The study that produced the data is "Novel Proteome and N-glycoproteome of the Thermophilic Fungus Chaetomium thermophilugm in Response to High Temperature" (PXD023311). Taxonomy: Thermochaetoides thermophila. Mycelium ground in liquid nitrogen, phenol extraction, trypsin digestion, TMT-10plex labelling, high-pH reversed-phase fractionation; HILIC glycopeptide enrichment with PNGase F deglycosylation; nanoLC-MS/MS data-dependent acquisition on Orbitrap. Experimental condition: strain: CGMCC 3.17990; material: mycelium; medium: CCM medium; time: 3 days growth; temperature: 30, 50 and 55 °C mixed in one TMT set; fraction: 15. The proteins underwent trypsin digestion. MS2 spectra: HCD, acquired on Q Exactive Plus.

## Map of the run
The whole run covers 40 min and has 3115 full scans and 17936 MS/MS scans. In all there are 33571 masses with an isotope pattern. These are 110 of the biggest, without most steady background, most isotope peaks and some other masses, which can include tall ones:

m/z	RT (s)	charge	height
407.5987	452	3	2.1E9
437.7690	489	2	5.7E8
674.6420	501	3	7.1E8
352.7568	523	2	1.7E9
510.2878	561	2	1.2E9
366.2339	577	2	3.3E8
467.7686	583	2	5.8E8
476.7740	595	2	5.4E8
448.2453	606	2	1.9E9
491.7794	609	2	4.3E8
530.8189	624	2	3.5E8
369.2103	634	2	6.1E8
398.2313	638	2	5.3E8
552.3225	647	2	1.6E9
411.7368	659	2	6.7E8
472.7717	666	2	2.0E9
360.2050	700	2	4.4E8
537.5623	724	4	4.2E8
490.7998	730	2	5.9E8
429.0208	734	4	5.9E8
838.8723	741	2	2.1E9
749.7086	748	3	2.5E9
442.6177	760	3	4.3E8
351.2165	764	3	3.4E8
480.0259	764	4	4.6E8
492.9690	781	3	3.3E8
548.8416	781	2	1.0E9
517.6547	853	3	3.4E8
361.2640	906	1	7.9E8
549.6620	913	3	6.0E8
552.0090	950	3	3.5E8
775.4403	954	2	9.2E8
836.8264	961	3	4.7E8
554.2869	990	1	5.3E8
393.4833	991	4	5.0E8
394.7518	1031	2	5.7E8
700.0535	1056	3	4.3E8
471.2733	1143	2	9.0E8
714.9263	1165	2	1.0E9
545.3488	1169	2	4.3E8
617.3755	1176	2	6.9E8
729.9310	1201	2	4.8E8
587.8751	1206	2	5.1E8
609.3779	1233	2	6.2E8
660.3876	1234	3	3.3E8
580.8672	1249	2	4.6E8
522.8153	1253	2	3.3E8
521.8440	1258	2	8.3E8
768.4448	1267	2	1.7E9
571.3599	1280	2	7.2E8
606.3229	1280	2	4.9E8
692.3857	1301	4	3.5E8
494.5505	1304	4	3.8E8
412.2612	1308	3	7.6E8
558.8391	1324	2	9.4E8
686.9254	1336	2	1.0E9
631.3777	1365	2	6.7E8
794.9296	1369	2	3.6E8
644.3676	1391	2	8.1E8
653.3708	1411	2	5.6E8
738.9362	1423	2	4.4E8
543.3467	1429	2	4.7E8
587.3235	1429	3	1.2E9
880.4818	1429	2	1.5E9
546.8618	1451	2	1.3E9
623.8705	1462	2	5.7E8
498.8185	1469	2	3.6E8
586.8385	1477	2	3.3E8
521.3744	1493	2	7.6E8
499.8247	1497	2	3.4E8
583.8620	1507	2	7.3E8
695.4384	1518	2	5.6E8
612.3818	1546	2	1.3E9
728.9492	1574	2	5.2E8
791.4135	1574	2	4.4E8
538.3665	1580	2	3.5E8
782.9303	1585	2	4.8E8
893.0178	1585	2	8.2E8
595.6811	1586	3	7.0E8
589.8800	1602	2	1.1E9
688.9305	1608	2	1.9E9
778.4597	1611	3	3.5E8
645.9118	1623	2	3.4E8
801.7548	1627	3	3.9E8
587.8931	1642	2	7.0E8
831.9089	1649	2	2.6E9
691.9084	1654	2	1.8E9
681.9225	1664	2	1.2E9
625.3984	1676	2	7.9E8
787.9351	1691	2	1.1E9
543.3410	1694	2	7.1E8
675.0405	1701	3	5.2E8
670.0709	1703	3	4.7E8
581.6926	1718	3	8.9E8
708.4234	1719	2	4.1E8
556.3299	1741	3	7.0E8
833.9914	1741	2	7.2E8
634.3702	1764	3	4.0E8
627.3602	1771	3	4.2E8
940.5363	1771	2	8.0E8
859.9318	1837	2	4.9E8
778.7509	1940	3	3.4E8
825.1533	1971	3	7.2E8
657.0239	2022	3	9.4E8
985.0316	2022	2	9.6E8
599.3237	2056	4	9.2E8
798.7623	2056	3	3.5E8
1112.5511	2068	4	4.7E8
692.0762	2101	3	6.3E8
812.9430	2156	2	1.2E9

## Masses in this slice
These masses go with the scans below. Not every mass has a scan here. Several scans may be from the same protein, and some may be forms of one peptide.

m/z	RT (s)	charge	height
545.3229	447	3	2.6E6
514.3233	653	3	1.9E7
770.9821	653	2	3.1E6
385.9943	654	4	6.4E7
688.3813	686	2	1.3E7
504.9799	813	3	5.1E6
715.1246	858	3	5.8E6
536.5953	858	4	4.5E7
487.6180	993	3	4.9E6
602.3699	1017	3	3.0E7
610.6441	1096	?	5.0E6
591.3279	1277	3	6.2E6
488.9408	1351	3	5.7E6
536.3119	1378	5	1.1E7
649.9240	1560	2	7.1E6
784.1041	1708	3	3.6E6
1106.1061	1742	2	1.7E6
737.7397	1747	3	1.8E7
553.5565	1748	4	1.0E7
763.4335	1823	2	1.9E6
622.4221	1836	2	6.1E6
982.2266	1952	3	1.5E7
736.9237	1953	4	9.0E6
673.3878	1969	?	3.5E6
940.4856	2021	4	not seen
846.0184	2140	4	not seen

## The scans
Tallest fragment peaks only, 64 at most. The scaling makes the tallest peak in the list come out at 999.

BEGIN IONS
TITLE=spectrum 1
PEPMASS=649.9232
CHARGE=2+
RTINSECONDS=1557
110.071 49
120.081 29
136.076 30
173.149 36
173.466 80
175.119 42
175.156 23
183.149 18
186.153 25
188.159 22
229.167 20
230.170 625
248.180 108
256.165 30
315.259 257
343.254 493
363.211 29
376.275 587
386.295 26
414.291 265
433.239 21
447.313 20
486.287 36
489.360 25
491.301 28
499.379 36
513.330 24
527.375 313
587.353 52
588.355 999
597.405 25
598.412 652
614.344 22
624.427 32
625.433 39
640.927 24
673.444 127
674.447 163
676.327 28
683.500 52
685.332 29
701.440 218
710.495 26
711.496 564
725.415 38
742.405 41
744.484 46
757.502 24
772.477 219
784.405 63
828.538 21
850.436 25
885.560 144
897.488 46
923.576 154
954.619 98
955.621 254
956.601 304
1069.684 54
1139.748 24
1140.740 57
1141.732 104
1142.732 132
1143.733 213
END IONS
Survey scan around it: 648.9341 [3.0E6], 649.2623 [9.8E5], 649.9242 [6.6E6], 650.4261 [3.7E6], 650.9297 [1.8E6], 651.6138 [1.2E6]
First choice: [+229.1629]-IALAIPDK[+229.1629] (high, 99%)
Source protein: Nuclear segregation protein (Bfr1)-like protein (CTHT_0030150, G0S3P7, Chaetomium thermophilum)
Assignments:
y1 376.275
y2 491.301
y3 588.355
y4 701.440
y5 772.477
y6 885.560
y7 956.601
b1 343.254
b2 414.291
b3 527.375
b4 598.412
b5 711.496
b7 923.576
a1 315.259
a2 386.295
a3 499.379
a5 683.500
internal ALA 256.165
whole tag 230.170

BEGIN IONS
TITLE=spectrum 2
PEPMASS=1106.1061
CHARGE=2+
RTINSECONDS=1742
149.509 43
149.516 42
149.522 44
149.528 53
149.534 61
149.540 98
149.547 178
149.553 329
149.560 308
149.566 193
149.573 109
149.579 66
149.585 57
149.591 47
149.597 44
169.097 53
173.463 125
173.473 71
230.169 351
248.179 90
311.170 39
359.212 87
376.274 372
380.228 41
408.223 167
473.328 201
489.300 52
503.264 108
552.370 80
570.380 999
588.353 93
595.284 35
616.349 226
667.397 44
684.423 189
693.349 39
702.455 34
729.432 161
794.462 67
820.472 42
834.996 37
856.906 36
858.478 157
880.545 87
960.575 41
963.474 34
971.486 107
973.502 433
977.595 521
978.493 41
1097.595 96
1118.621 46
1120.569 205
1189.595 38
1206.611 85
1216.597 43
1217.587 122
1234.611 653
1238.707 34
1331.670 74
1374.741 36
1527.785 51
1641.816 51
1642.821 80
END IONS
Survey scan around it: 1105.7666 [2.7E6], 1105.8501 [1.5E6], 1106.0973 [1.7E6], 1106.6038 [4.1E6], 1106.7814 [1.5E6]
First choice: [+229.1629]-EGSLLEDFNPPVNPPK[+229.1629] (high, 99%)
Source protein: Calnexin-like protein (CTHT_0053590, G0SBH4, Chaetomium thermophilum)
Assignments:
y1 376.274
y2 473.328
y3 570.380
y4 684.423
y6 880.545
y7 977.595
y9 1238.707
b1 359.212
b3 503.264
b4 616.349
b5 729.432
b6 858.478
b7 973.502
b8 1120.569
b9 1234.611
b10 1331.670
b12 1527.785
b13 1641.816
y3-H2O 552.370
y4-NH3 667.397
y7-NH3 960.575
b9-H2O 1216.597
b9-NH3 1217.587
a4 588.353
a9 1206.611
p-NH3 2+ 1097.595
internal PVN 311.170
internal NPPV 408.223
whole tag 230.169
b13 isotope 1642.821

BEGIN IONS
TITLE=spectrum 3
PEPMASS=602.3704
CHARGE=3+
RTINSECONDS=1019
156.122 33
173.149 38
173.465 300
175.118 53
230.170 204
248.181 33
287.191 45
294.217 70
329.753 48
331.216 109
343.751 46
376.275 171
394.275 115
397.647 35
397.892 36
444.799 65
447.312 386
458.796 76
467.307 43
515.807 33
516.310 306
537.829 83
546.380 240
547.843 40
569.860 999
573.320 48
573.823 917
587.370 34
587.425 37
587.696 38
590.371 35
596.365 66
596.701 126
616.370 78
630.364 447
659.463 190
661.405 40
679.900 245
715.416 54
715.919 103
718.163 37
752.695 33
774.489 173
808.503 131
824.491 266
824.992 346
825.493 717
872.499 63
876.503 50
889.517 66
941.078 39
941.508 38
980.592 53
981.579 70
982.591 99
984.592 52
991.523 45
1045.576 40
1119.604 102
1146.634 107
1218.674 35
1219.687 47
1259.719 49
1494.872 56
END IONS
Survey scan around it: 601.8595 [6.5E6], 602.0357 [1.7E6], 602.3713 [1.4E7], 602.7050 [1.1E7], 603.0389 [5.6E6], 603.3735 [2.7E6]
First choice: [+229.1629]-K[+229.1629]VTEDDLVAK[+229.1629] (high, 99%)
Source protein: Nuclear segregation protein (Bfr1)-like protein (CTHT_0030150, G0S3P7, Chaetomium thermophilum)
Assignments:
y1 376.275
y2 447.312
y3 546.380
y4 659.463
y5 774.489
y6 889.517
y8 1119.604
y9 1218.674
b1 587.425
b1 2+ 294.217
b2 2+ 343.751
b3 2+ 394.275
b4 2+ 458.796
b5 2+ 516.310
b6 1146.634
b6 2+ 573.823
b7 1259.719
b7 2+ 630.364
b8 2+ 679.900
b9 2+ 715.416
p-H2O 3+ 596.365
whole tag 230.170
p-H2O 3+ isotope 596.701
y9 isotope 1219.687

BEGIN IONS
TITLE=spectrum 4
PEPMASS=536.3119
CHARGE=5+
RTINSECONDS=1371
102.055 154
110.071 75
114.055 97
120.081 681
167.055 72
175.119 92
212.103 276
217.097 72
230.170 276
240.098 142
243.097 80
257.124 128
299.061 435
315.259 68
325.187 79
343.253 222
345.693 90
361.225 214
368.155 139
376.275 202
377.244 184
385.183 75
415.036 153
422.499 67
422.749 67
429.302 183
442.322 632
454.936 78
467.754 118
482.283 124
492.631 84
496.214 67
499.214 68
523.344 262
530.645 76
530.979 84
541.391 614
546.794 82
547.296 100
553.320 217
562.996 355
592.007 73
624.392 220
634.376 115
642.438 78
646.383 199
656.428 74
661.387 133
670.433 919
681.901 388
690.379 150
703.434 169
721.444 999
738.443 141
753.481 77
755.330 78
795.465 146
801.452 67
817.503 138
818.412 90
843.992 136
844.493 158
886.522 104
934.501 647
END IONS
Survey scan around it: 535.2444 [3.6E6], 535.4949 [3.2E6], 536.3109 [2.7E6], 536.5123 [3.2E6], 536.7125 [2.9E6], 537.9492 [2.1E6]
First choice: [+229.1629]-IVVEFSSPNIAK[+229.1629]PFHAGHLR (high, 99%)
Source protein: arginine--tRNA ligase (CTHT_0039930, G0S8Q1, Chaetomium thermophilum)
Assignments:
y1 175.119
y4 482.283
y5 553.320
y6 690.379
y6 2+ 345.693
y8 934.501
y8 2+ 467.754
y9 2+ 646.383
y10 2+ 681.901
y10 3+ 454.936
y11 2+ 738.443
y11 3+ 492.631
y12 2+ 795.465
y12 3+ 530.645
y13 2+ 843.992
y13 3+ 562.996
y14 3+ 592.007
b1 343.253
b2 442.322
b3 541.391
b4 670.433
b5 817.503
b6-H2O 886.522
a1 315.259
a4 642.438
internal PN 212.103
internal PNI 325.187
internal AK[+229.1629] 429.302
internal NIAK[+229.1629] 656.428
internal PNIAK[+229.1629] 753.481
imm E 102.055
imm H 110.071
imm F 120.081
whole tag 230.170
y12 3+ isotope 530.979
y13 2+ isotope 844.493

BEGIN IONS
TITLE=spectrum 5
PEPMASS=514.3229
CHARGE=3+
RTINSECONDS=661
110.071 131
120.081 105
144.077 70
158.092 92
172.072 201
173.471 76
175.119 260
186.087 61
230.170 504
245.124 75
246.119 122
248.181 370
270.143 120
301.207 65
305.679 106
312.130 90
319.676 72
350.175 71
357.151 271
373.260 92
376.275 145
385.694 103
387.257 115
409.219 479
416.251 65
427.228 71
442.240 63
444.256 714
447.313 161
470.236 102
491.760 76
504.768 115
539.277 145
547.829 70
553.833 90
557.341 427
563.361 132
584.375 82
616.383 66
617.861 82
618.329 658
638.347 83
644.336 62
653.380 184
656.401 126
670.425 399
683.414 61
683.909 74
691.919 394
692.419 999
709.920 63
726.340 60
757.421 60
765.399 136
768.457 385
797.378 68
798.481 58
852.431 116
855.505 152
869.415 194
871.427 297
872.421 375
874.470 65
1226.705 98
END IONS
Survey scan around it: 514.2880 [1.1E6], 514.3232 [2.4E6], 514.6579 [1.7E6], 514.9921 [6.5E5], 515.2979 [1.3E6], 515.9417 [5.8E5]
First choice: [+229.1629]-WK[+229.1629]PSHAK[+229.1629] (fairly high, 90%)
Source protein: Calnexin-like protein (CTHT_0053590, G0SBH4, Chaetomium thermophilum)
Assignments:
y1 376.275
y2 447.313
y3 584.375
y5 768.457
y6 2+ 563.361
b1 416.251
b2 2+ 387.257
b5 2+ 547.829
imm H 110.071
whole tag 230.170

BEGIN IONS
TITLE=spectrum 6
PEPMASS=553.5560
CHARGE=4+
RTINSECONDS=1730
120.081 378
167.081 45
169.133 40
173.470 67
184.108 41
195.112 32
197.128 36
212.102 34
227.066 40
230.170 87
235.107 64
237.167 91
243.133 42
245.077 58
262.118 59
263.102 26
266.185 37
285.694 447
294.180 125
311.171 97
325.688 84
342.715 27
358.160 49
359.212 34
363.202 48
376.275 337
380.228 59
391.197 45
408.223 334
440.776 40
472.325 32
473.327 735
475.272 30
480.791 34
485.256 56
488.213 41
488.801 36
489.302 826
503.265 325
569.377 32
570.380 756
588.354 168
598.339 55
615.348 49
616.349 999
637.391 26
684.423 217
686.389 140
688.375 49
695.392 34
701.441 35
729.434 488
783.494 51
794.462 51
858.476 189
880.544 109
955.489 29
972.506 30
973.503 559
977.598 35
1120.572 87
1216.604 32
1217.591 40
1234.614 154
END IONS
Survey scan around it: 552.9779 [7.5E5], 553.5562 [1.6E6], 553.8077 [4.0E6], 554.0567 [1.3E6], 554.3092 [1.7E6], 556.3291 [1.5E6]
Same neutral mass as scan 2, in a different charge state and at about the same time. The peaks in common include scan 2's b8, b9, y1, y2, y3, y4, y6 and y7.
First choice: [+229.1629]-EGSLLEDFNPPVNPPK[+229.1629] (high, 99%)
Source protein: Calnexin-like protein (CTHT_0053590, G0SBH4, Chaetomium thermophilum)
Assignments:
y1 376.275
y2 473.327
y2 2+ 237.167
y3 570.380
y3 2+ 285.694
y4 684.423
y4 2+ 342.715
y5 783.494
y6 880.544
y6 2+ 440.776
y7 977.598
y7 2+ 489.302
b1 359.212
b3 503.265
b4 616.349
b5 729.434
b6 858.476
b7 973.503
b8 1120.572
b9 1234.614
y7-NH3 2+ 480.791
b3-H2O 485.256
b4-H2O 598.339
b7-H2O 955.489
b9-H2O 1216.604
b9-NH3 1217.591
a3 475.272
a4 588.354
a5 701.441
internal PV-CO 169.133
internal NP-CO 184.108
internal PP 195.112
internal PV 197.128
internal NP 212.102
internal ED-H2O 227.066
internal DF-CO 235.107
internal LE 243.133
internal ED 245.077
internal FN 262.118
internal DF 263.102
internal PPV 294.180
internal PVN 311.171
internal LED 358.160
internal NPPV 408.223
imm F 120.081
whole tag 230.170

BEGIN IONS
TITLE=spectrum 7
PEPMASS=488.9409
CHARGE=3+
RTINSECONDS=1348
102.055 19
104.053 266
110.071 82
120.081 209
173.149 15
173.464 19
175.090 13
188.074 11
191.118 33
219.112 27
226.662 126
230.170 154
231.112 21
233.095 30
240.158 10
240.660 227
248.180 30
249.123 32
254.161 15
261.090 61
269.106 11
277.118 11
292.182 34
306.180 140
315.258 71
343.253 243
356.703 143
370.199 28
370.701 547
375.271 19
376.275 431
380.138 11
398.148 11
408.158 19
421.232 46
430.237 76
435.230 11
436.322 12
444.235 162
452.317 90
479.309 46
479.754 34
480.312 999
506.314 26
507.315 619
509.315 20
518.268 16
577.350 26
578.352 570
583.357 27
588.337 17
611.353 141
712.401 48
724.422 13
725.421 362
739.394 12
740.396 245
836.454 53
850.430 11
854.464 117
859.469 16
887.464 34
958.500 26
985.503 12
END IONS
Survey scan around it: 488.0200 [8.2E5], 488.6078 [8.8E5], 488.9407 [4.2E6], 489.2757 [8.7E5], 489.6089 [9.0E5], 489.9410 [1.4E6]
First choice: [+229.1629]-IHMEFAMK[+229.1629] (high, 99%)
Source protein: Ribosomal protein/NADH dehydrogenase domain-containing protein (CTHT_0008640, G0S040, Chaetomium thermophilum)
Assignments:
y1 376.275
y2 507.315
y2 2+ 254.161
y3 578.352
y4 725.421
y5 854.464
y6 985.503
b1 343.253
b2 480.312
b2 2+ 240.660
b3 611.353
b3 2+ 306.180
b4 740.396
b4 2+ 370.701
b5 887.464
b5 2+ 444.235
b6 958.500
b6 2+ 479.754
y5-H2O 836.454
b5-H2O 2+ 435.230
a1 315.258
a2 452.317
a3 583.357
a4 712.401
a5 859.469
internal FA-CO 191.118
internal FA 219.112
internal ME-CO 233.095
internal EF-CO 249.123
internal ME 261.090
internal HM 269.106
internal EF 277.118
internal HME-H2O 380.138
internal HME 398.148
internal MEF 408.158
imm E 102.055
imm M 104.053
imm H 110.071
imm F 120.081
whole tag 230.170

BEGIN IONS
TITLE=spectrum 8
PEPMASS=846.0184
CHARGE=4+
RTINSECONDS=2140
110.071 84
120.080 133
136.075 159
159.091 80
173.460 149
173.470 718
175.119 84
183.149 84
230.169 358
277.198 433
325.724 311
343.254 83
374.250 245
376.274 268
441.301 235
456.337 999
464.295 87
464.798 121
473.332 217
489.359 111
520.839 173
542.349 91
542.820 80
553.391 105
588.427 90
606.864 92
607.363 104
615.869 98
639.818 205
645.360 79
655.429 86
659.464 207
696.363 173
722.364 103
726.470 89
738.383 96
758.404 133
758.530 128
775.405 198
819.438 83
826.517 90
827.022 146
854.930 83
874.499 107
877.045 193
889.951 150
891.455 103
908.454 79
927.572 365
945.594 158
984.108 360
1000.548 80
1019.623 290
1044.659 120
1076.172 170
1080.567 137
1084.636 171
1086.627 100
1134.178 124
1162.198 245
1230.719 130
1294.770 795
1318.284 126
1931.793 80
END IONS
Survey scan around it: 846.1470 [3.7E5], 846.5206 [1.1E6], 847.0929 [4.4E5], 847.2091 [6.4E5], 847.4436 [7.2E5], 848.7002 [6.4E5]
First choice: [+229.1629]-IIPPPPTIGDLALTTK[+229.1629]PLPLAEALTTIR (high, 99%)
Source protein: Uncharacterized protein (CTHT_0048520, G0SB13, Chaetomium thermophilum)
Assignments:
y1 175.119
y8 874.499
y10 1084.636
y10 2+ 542.820
y12 1294.770
y13 2+ 826.517
y14 2+ 877.045
y15 2+ 927.572
y16 2+ 984.108
y17 2+ 1019.623
y18 2+ 1076.172
y20 2+ 1162.198
b1 343.254
b2 456.337
b3 553.391
b7 945.594
b10 1230.719
whole tag 230.169
y13 2+ isotope 827.022

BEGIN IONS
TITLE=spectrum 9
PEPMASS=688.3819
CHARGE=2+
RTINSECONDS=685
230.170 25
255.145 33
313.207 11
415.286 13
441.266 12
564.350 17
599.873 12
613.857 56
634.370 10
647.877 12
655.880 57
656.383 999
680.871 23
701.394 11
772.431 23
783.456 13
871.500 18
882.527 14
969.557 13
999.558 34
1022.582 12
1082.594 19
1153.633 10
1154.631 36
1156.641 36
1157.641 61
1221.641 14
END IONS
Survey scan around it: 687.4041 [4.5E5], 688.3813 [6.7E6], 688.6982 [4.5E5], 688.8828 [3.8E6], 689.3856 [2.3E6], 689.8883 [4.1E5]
First choice: [+229.1629]-M[+15.9949]QVATAVSAPR (fairly high, 90%)
Source protein: Autophagy-related protein 9 (CTHT_0048320, G0SAZ3, Chaetomium thermophilum)
Assignments:
y7 701.394
y8 772.431
y9 871.500
y10 999.558
y2-NH3 255.145
b2-CH4SO 441.266
b6-CH4SO 783.456
b7-CH4SO 882.527
b8-CH4SO 969.557
p-CH4SO 2+ 656.383
whole tag 230.170

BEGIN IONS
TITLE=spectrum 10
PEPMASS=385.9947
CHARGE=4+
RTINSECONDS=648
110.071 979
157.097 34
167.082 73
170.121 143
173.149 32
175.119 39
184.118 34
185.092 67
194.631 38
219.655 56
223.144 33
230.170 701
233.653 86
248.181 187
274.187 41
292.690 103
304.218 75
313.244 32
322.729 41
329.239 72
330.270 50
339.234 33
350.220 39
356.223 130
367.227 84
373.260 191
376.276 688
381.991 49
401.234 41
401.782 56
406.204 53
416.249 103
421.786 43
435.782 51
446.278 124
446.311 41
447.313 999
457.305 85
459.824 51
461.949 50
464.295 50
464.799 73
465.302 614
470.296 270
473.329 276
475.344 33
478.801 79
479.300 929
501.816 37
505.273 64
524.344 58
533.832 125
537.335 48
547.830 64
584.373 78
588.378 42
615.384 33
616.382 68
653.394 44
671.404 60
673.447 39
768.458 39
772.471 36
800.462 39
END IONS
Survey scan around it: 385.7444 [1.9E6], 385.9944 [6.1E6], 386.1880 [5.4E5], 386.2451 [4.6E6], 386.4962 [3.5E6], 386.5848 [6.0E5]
Same neutral mass as scan 5, in a different charge state and at about the same time. Shared peaks include that scan's b1, b5 2+, y1, y2, y3 and y5.
First choice: [+229.1629]-WK[+229.1629]PSHAK[+229.1629] (high, 99%)
Source protein: Calnexin-like protein (CTHT_0053590, G0SBH4, Chaetomium thermophilum)
Assignments:
y1 376.276
y2 447.313
y3 584.373
y3 2+ 292.690
y4 671.404
y5 768.458
b1 416.249
b3 2+ 435.782
b4 2+ 479.300
b5 2+ 547.830
y4-H2O 653.394
b4-H2O 2+ 470.296
internal PS-CO 157.097
internal PS-H2O 167.082
internal PS 185.092
imm H 110.071
whole tag 230.170

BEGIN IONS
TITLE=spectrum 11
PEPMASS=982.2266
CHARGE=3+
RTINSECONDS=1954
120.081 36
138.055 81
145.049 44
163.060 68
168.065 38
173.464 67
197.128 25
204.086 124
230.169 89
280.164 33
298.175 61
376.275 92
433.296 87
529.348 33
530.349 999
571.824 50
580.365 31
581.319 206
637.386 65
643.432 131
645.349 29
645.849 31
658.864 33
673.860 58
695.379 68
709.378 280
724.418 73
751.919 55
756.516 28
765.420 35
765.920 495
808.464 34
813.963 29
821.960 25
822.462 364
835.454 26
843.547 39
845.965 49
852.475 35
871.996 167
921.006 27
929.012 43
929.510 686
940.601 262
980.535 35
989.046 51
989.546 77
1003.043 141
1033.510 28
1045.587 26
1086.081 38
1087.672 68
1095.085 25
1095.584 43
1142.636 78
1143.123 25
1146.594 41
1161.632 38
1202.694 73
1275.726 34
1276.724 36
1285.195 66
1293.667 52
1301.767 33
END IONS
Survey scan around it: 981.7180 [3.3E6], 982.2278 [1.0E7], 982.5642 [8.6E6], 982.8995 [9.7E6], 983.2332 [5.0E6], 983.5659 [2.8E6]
First choice: [+229.1629]-GIC[+57.0215]K[+229.1629]EDQGALLVDFPSLIPGK[+229.1629] (high, 99%)
Source protein: arginine--tRNA ligase (CTHT_0039930, G0S8Q1, Chaetomium thermophilum)
Assignments:
y1 376.275
y2 433.296
y3 530.349
y4 643.432
y5 756.516
y6 843.547
y7 940.601
y8 1087.672
y9 1202.694
y10 1301.767
b6 1161.632
b6 2+ 581.319
b7 2+ 645.349
b8 2+ 673.860
b9 2+ 709.378
b10 2+ 765.920
b11 2+ 822.462
b12 2+ 871.996
b13 2+ 929.510
b14 2+ 1003.043
b16 2+ 1095.085
b20 2+ 1285.195
b16-H2O 2+ 1086.081
b17-NH3 2+ 1143.123
internal PSL-H2O 280.164
internal PSL 298.175
imm F 120.081
whole tag 230.169
b7 2+ isotope 645.849
b16 2+ isotope 1095.584

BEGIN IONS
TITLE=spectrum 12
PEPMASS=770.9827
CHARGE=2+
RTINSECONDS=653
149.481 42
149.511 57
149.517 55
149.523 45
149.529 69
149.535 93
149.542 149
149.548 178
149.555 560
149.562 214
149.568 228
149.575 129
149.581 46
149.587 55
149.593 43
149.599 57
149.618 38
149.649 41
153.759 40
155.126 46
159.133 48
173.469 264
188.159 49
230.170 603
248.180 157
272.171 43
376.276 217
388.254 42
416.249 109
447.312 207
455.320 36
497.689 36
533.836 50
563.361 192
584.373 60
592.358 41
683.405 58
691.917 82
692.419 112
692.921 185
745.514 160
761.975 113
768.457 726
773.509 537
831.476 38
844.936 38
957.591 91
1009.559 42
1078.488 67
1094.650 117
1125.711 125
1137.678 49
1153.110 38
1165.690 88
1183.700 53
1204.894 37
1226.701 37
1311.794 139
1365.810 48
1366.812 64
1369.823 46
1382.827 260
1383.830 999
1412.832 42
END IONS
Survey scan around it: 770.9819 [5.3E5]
Same neutral mass as scan 10, in a different charge state and at about the same time. The peaks in common include that scan's b1, y1, y2, y3 and y5.
First choice: [+229.1629]-WK[+229.1629]PSHAK[+229.1629] (high, 98%)
Source protein: Calnexin-like protein (CTHT_0053590, G0SBH4, Chaetomium thermophilum)
Assignments:
y1 376.276
y2 447.312
y3 584.373
y5 768.457
y6 1125.711
y6 2+ 563.361
b1 416.249
b2 773.509
b4 957.591
b5 1094.650
b6 1165.690
a1 388.254
a2 745.514
p-H2O 2+ 761.975
whole tag 230.170

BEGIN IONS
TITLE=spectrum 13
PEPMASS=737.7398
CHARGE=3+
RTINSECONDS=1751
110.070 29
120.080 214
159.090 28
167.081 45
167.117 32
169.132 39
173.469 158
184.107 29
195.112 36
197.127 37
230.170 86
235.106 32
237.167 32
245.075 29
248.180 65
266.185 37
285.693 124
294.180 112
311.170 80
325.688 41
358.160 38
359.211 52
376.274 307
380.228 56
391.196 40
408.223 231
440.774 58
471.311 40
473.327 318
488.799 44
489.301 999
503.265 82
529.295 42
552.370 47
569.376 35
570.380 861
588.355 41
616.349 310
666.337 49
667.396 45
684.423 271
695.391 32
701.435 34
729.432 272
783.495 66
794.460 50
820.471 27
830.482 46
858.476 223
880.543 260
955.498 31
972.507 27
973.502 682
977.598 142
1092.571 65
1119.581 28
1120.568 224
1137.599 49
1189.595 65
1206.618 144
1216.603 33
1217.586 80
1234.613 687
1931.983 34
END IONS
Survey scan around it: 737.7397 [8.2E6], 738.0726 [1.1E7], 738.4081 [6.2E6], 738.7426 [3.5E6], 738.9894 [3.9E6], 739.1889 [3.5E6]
The same neutral mass as scan 2, at another charge and at about the same time. Recurring here: that scan's b8, b9, y1, y2, y3, y4, y6 and y7.
First choice: [+229.1629]-EGSLLEDFNPPVNPPK[+229.1629] (high, 99%)
Source protein: Calnexin-like protein (CTHT_0053590, G0SBH4, Chaetomium thermophilum)
Assignments:
y1 376.274
y2 473.327
y2 2+ 237.167
y3 570.380
y3 2+ 285.693
y4 684.423
y5 783.495
y6 880.543
y6 2+ 440.774
y7 977.598
y7 2+ 489.301
b1 359.211
b3 503.265
b4 616.349
b5 729.432
b6 858.476
b7 973.502
b8 1120.568
b9 1234.613
y3-H2O 552.370
y4-NH3 667.396
b7-H2O 955.498
b9-H2O 1216.603
b9-NH3 1217.586
a4 588.355
a5 701.435
a6 830.482
a8 1092.571
a9 1206.618
internal PP-CO 167.117
internal PV-CO 169.132
internal PP 195.112
internal PV 197.127
internal ED 245.075
internal PPV 294.180
internal PVN 311.170
internal LED 358.160
internal NPPV 408.223
imm F 120.080
whole tag 230.170

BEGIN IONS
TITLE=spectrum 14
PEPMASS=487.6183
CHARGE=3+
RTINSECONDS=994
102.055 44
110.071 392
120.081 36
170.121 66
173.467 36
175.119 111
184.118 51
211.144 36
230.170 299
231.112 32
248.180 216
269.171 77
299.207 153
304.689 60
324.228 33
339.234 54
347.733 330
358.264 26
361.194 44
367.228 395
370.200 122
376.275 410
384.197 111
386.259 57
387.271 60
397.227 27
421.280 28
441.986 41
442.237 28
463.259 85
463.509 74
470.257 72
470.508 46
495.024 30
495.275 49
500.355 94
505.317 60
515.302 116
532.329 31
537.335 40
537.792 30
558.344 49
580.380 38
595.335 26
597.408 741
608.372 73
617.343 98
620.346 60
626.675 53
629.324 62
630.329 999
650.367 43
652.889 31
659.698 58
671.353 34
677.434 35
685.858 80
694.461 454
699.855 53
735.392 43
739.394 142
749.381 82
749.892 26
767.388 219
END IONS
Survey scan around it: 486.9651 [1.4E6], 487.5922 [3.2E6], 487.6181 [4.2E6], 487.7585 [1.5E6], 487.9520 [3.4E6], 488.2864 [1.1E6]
First choice: [+229.1629]-GVEDHPPLLVR (high, 99%)
Source protein: Putative phenylalanine protein (CTHT_0020200, G0S396, Chaetomium thermophilum)
Assignments:
y1 175.119
y3 387.271
y4 500.355
y5 597.408
y5 2+ 299.207
y6 694.461
y6 2+ 347.733
b2 386.259
b3 515.302
b4 630.329
b5 767.388
b5 2+ 384.197
b8 2+ 537.792
y5-NH3 580.380
y6-NH3 677.434
b5-H2O 749.381
a2 358.264
a5 739.394
internal PL 211.144
internal PLL 324.228
internal PPLL 421.280
imm E 102.055
imm H 110.071
whole tag 230.170

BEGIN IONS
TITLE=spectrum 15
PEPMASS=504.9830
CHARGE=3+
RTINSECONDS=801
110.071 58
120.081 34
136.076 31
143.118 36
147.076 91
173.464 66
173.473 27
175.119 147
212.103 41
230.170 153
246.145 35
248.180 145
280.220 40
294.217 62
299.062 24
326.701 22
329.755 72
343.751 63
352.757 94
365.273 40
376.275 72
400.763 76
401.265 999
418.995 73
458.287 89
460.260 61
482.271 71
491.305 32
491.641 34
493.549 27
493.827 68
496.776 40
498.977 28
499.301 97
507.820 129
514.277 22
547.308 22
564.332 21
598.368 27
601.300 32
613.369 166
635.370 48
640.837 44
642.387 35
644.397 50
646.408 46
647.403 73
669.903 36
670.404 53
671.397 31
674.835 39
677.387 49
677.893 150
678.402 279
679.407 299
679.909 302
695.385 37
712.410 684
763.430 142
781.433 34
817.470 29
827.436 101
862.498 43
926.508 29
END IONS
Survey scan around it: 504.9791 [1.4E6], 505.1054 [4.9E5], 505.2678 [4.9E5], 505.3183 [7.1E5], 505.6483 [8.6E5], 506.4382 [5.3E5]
First choice: [+229.1629]-K[+229.1629]VN[+0.9840]NVPNIR (fairly high, 90%)
Source protein: Actin cytoskeleton-regulatory complex protein PAN1 (CTHT_0023240, G0S4R3, Chaetomium thermophilum)
Assignments:
y1 175.119
y4 499.301
y5 598.368
y6 712.410
y7 827.436
y8 926.508
b1 2+ 294.217
b2 2+ 343.751
b3 2+ 401.265
b4 2+ 458.287
b5 2+ 507.820
b7 2+ 613.369
y4-NH3 482.271
y6-NH3 695.385
p-H2O 3+ 498.977
internal PN 212.103
whole tag 230.170

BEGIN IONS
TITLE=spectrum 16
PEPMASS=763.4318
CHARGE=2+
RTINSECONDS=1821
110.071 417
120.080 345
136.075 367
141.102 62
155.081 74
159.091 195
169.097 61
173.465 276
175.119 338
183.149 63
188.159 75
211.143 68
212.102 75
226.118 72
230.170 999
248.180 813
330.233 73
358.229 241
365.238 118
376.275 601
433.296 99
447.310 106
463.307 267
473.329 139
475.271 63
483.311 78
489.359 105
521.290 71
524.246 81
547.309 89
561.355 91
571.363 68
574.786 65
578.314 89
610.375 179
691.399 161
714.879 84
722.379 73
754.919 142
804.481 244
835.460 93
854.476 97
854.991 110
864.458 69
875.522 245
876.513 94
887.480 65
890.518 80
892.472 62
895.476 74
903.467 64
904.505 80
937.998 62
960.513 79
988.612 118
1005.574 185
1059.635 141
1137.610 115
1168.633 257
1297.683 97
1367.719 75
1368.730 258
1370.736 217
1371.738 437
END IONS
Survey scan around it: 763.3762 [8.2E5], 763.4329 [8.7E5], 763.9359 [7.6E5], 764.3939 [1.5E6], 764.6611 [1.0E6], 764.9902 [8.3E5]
First choice: [+229.1629]-QYGLLALAYER (high, 99%)
Source protein: arginine--tRNA ligase (CTHT_0039930, G0S8Q1, Chaetomium thermophilum)
Assignments:
y1 175.119
y6 722.379
y7 835.460
y9 1005.574
y10 1168.633
b1 358.229
b2 521.290
b3 578.314
b4 691.399
b5 804.481
b6 875.522
b7 988.612
b8 1059.635
a1 330.233
p-NH3 2+ 754.919
imm Y 136.075
whole tag 230.170

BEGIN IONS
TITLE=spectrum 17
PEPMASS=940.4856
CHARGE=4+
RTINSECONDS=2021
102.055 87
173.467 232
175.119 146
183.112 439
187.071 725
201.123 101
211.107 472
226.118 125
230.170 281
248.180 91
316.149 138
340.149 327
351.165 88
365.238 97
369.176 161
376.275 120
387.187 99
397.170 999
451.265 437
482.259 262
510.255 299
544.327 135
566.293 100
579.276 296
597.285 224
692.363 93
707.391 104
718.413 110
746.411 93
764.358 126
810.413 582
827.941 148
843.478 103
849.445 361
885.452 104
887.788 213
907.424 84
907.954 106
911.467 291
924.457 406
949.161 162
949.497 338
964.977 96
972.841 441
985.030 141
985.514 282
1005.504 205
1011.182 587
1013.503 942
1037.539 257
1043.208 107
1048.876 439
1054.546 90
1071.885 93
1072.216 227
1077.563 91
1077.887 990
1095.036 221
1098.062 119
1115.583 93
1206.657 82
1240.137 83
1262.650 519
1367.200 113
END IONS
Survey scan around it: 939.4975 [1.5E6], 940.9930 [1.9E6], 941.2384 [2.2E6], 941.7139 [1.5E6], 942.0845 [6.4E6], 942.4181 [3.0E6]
First choice: [+229.1629]-QVEGLSLDALADK[+229.1629]YPNC[+57.0215]YPQINPFDLYR picked at isotope +1 (medium, 75%) / [+229.1629]-QVEGLSLDALADK[+229.1629]YPN[+0.9840]C[+57.0215]YPQINPFDLYR (very low, 15%)
Source protein: arginine--tRNA ligase (CTHT_0039930, G0S8Q1, Chaetomium thermophilum)
Assignments (best match):
y1 175.119
y3 451.265
y4 566.293
y6 810.413
y7 924.457
y8 1037.539
y10 1262.650
b6 843.478
y7-NH3 907.424
b18-NH3 2+ 1240.137
imm E 102.055
whole tag 230.170

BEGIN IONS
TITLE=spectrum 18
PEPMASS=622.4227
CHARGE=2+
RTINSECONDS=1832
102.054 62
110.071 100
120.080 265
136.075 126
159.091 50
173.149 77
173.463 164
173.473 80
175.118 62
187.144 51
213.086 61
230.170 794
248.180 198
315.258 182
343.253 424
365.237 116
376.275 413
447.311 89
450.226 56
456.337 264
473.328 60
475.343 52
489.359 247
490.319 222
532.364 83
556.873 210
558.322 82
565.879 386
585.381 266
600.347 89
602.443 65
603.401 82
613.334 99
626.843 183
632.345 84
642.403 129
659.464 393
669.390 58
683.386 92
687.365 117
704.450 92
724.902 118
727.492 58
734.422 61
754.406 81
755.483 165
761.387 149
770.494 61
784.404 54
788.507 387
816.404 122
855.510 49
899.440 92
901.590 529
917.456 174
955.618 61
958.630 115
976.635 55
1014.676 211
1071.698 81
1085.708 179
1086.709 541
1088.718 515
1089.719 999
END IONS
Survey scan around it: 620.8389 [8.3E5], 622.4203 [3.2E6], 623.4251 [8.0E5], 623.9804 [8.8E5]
First choice: [+229.1629]-LIEGIK[+229.1629]L (low, 50%) / [+229.1629]-LLEGLK[+229.1629]L (low, 50%)
Source protein: Mediator of RNA polymerase II transcription subunit 4 (MED4, G0S7Z4, Chaetomium thermophilum)
Assignments (best match):
y2 489.359
y3 602.443
y4 659.464
y5 788.507
y6 901.590
b1 343.253
b2 456.337
b3 585.381
b4 642.403
b5 755.483
b6 2+ 556.873
y5-H2O 770.494
a1 315.258
a5 727.492
imm E 102.054
whole tag 230.170

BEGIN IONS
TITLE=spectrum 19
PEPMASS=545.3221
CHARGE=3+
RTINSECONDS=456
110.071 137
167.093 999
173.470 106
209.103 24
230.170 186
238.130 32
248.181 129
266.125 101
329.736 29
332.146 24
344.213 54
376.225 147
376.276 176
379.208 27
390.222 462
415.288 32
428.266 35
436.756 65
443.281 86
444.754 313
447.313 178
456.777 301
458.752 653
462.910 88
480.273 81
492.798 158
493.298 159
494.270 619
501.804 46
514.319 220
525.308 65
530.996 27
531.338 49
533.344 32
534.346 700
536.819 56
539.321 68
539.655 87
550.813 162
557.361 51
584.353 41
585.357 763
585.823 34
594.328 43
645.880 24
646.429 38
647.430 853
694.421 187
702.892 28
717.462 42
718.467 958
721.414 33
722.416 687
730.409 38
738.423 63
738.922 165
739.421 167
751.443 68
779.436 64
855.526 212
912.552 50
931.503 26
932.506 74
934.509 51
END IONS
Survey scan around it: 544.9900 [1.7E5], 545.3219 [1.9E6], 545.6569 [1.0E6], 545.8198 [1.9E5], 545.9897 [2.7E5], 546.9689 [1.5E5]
First choice: [+229.1629]-NVAAH[+57.0215]HAISAK[+229.1629] (medium, 65%) / [+229.1629]-NVAAHH[+57.0215]AISAK[+229.1629] (very low, 10%) / another sequence or form (very low, 25%)
Source protein: Calnexin-like protein (CTHT_0053590, G0SBH4, Chaetomium thermophilum), if the peptide is right
Assignments (best match):
y1 376.276
y2 447.313
y3 534.346
y4 647.430
y5 718.467
y6 855.526
y6 2+ 428.266
y7 2+ 525.308
y10 2+ 645.880
b1 344.213
b2 443.281
b3 514.319
b4 585.357
b5 779.436
b5 2+ 390.222
b6 2+ 458.752
b7 2+ 494.270
b8 2+ 550.813
b9 2+ 594.328
a2 415.288
a4 557.361
a5 751.443
p-H2O 3+ 539.321
internal HA 209.103
internal AH[+57.0215]-CO 238.130
internal AH[+57.0215] 266.125
internal H[+57.0215]H 332.146
imm H 110.071
whole tag 230.170
p-H2O 3+ isotope 539.655

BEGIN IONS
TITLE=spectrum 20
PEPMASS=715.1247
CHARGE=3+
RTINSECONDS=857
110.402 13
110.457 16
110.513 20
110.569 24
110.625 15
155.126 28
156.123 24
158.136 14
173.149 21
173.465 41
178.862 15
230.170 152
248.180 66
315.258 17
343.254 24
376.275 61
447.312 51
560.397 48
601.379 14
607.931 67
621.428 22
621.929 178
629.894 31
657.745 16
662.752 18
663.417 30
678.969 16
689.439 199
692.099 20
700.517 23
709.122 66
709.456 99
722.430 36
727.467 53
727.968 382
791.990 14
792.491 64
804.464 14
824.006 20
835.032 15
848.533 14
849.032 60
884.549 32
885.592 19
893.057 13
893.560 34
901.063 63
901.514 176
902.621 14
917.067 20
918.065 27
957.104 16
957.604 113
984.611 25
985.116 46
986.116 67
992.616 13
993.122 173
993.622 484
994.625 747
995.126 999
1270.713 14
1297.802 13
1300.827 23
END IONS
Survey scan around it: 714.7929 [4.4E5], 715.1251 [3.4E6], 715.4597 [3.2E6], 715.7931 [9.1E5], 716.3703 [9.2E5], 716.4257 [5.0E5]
First choice: [+229.1629]-IK[+229.1629]GQK[+229.1629]PDELAK[+229.1629] (high, 99%)
Source protein: arginine--tRNA ligase (CTHT_0039930, G0S8Q1, Chaetomium thermophilum)
Assignments:
y1 376.275
y2 447.312
y3 560.397
y4 689.439
y5 804.464
y6 901.514
y7 2+ 629.894
y9 2+ 722.430
y10 2+ 901.063
b1 343.254
b2 700.517
b4 885.592
b5 2+ 621.929
b7 2+ 727.968
b8 2+ 792.491
b9 2+ 849.032
b10 2+ 884.549
a1 315.258
p-H2O 3+ 709.122
p-NH3 3+ 709.456
whole tag 230.170

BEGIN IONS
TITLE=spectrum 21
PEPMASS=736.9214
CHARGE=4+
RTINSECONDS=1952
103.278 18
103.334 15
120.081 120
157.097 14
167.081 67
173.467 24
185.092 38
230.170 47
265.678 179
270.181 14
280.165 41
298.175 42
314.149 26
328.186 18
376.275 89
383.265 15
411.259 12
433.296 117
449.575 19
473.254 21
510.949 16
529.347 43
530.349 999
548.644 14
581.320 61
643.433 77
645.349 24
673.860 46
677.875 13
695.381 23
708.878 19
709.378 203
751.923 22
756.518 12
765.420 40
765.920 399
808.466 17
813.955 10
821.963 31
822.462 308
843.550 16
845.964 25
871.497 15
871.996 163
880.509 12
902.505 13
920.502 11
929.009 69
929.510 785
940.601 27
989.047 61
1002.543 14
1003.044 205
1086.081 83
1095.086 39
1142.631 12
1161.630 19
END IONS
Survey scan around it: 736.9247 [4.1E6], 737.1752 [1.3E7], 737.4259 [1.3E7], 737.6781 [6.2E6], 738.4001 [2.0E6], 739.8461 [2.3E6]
The same neutral mass as scan 11, in a different charge state and at about the same time. The peaks in common include that scan's b16 2+, y1, y2, y3, y4, y5, y6 and y7.
First choice: [+229.1629]-GIC[+57.0215]K[+229.1629]EDQGALLVDFPSLIPGK[+229.1629] (high, 99%)
Source protein: arginine--tRNA ligase (CTHT_0039930, G0S8Q1, Chaetomium thermophilum)
Assignments:
y1 376.275
y2 433.296
y3 530.349
y3 2+ 265.678
y4 643.433
y5 756.518
y6 843.550
y7 940.601
b6 1161.630
b6 2+ 581.320
b7 2+ 645.349
b8 2+ 673.860
b9 2+ 709.378
b10 2+ 765.920
b11 2+ 822.462
b12 2+ 871.996
b13 2+ 929.510
b14 2+ 1003.044
b16 2+ 1095.086
b11-NH3 2+ 813.955
b13-H2O 2+ 920.502
b16-H2O 2+ 1086.081
b17-H2O 2+ 1142.631
internal PS-CO 157.097
internal PS-H2O 167.081
internal PS 185.092
internal PSL-H2O 280.165
internal PSL 298.175
internal LVD 328.186
internal PSLI 411.259
imm F 120.081
whole tag 230.170

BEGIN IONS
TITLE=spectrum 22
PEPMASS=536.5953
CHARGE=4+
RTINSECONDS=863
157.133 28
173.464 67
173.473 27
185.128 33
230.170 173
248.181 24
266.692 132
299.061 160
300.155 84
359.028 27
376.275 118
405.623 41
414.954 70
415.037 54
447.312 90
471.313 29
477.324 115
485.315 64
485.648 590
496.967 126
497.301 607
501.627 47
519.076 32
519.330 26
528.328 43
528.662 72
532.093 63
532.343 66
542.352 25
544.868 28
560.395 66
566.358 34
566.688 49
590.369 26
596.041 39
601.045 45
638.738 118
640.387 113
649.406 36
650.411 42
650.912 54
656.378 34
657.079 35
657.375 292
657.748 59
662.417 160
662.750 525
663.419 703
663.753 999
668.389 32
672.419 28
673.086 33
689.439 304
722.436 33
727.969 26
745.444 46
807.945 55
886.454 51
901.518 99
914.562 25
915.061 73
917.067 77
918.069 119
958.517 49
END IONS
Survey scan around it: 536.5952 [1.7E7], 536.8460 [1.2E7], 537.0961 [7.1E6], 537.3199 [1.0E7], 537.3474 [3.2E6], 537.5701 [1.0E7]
The same neutral mass as scan 20, at another charge and at about the same time. Shared peaks include scan 20's b7 2+, y1, y2, y3, y4, y6 and y9 2+.
First choice: [+229.1629]-IK[+229.1629]GQK[+229.1629]PDELAK[+229.1629] (high, 99%)
Source protein: arginine--tRNA ligase (CTHT_0039930, G0S8Q1, Chaetomium thermophilum)
Assignments:
y1 376.275
y2 447.312
y3 560.395
y4 689.439
y6 901.518
y9 2+ 722.436
y10 3+ 601.045
b5 3+ 414.954
b7 2+ 727.969
b7 3+ 485.648
b8 3+ 528.662
b9 3+ 566.358
y4-NH3 672.419
p-H2O 4+ 532.093
p-NH3 4+ 532.343
whole tag 230.170
b9 3+ isotope 566.688

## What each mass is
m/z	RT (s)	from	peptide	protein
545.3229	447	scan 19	[+229.1629]-NVAAH[+57.0215]HAISAK[+229.1629] (uncertain)	Calnexin-like protein (G0SBH4), if the peptide is right
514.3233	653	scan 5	[+229.1629]-WK[+229.1629]PSHAK[+229.1629]	Calnexin-like protein (G0SBH4)
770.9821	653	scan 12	[+229.1629]-WK[+229.1629]PSHAK[+229.1629]	Calnexin-like protein (G0SBH4)
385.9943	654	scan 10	[+229.1629]-WK[+229.1629]PSHAK[+229.1629]	Calnexin-like protein (G0SBH4)
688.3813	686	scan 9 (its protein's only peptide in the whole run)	[+229.1629]-M[+15.9949]QVATAVSAPR	Autophagy-related protein 9 (G0SAZ3) (rests on one peptide)
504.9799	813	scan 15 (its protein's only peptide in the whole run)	[+229.1629]-K[+229.1629]VN[+0.9840]NVPNIR	Actin cytoskeleton-regulatory complex protein PAN1 (G0S4R3) (rests on one peptide)
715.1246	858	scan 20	[+229.1629]-IK[+229.1629]GQK[+229.1629]PDELAK[+229.1629]	arginine--tRNA ligase (G0S8Q1)
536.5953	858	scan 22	[+229.1629]-IK[+229.1629]GQK[+229.1629]PDELAK[+229.1629]	arginine--tRNA ligase (G0S8Q1)
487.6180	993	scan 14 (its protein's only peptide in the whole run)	[+229.1629]-GVEDHPPLLVR	Putative phenylalanine protein (G0S396) (rests on one peptide)
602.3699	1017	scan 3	[+229.1629]-K[+229.1629]VTEDDLVAK[+229.1629]	Nuclear segregation protein (Bfr1)-like protein (G0S3P7)
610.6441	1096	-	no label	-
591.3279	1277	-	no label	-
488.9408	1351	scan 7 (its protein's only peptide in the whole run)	[+229.1629]-IHMEFAMK[+229.1629]	Ribosomal protein/NADH dehydrogenase domain-containing protein (G0S040) (rests on one peptide)
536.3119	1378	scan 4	[+229.1629]-IVVEFSSPNIAK[+229.1629]PFHAGHLR	arginine--tRNA ligase (G0S8Q1)
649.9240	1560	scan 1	[+229.1629]-IALAIPDK[+229.1629]	Nuclear segregation protein (Bfr1)-like protein (G0S3P7)
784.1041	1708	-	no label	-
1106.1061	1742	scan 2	[+229.1629]-EGSLLEDFNPPVNPPK[+229.1629]	Calnexin-like protein (G0SBH4)
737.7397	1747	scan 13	[+229.1629]-EGSLLEDFNPPVNPPK[+229.1629]	Calnexin-like protein (G0SBH4)
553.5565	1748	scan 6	[+229.1629]-EGSLLEDFNPPVNPPK[+229.1629]	Calnexin-like protein (G0SBH4)
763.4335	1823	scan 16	[+229.1629]-QYGLLALAYER	arginine--tRNA ligase (G0S8Q1)
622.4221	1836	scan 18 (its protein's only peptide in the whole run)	[+229.1629]-LIEGIK[+229.1629]L (I or L uncertain)	MED4 (rests on one peptide)
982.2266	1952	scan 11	[+229.1629]-GIC[+57.0215]K[+229.1629]EDQGALLVDFPSLIPGK[+229.1629]	arginine--tRNA ligase (G0S8Q1)
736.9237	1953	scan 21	[+229.1629]-GIC[+57.0215]K[+229.1629]EDQGALLVDFPSLIPGK[+229.1629]	arginine--tRNA ligase (G0S8Q1)
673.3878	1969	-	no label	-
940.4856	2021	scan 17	[+229.1629]-QVEGLSLDALADK[+229.1629]YPNC[+57.0215]YPQINPFDLYR picked at isotope +1 (uncertain)	arginine--tRNA ligase (G0S8Q1)
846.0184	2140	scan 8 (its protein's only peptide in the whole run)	[+229.1629]-IIPPPPTIGDLALTTK[+229.1629]PLPLAEALTTIR	Uncharacterized protein (G0SB13) (rests on one peptide)

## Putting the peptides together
- Scans 1 and 3: 2 peptides of Nuclear segregation protein (Bfr1)-like protein (CTHT_0030150, G0S3P7, Chaetomium thermophilum). These scans cover residues 56-63 and 342-351 of its 506 residues.
- Scans 2, 5, 6, 10, 12 and 13: 2 peptides of Calnexin-like protein (CTHT_0053590, G0SBH4, Chaetomium thermophilum). These scans cover residues 74-80 and 248-263 of its 575 residues. Scan 19 may belong here too.
- Scans 4, 11, 16, 17, 20, 21 and 22: 5 peptides of arginine--tRNA ligase (CTHT_0039930, G0S8Q1, Chaetomium thermophilum). These scans cover residues 13-40, 82-92, 160-179, 210-220 and 340-360 of its 639 residues.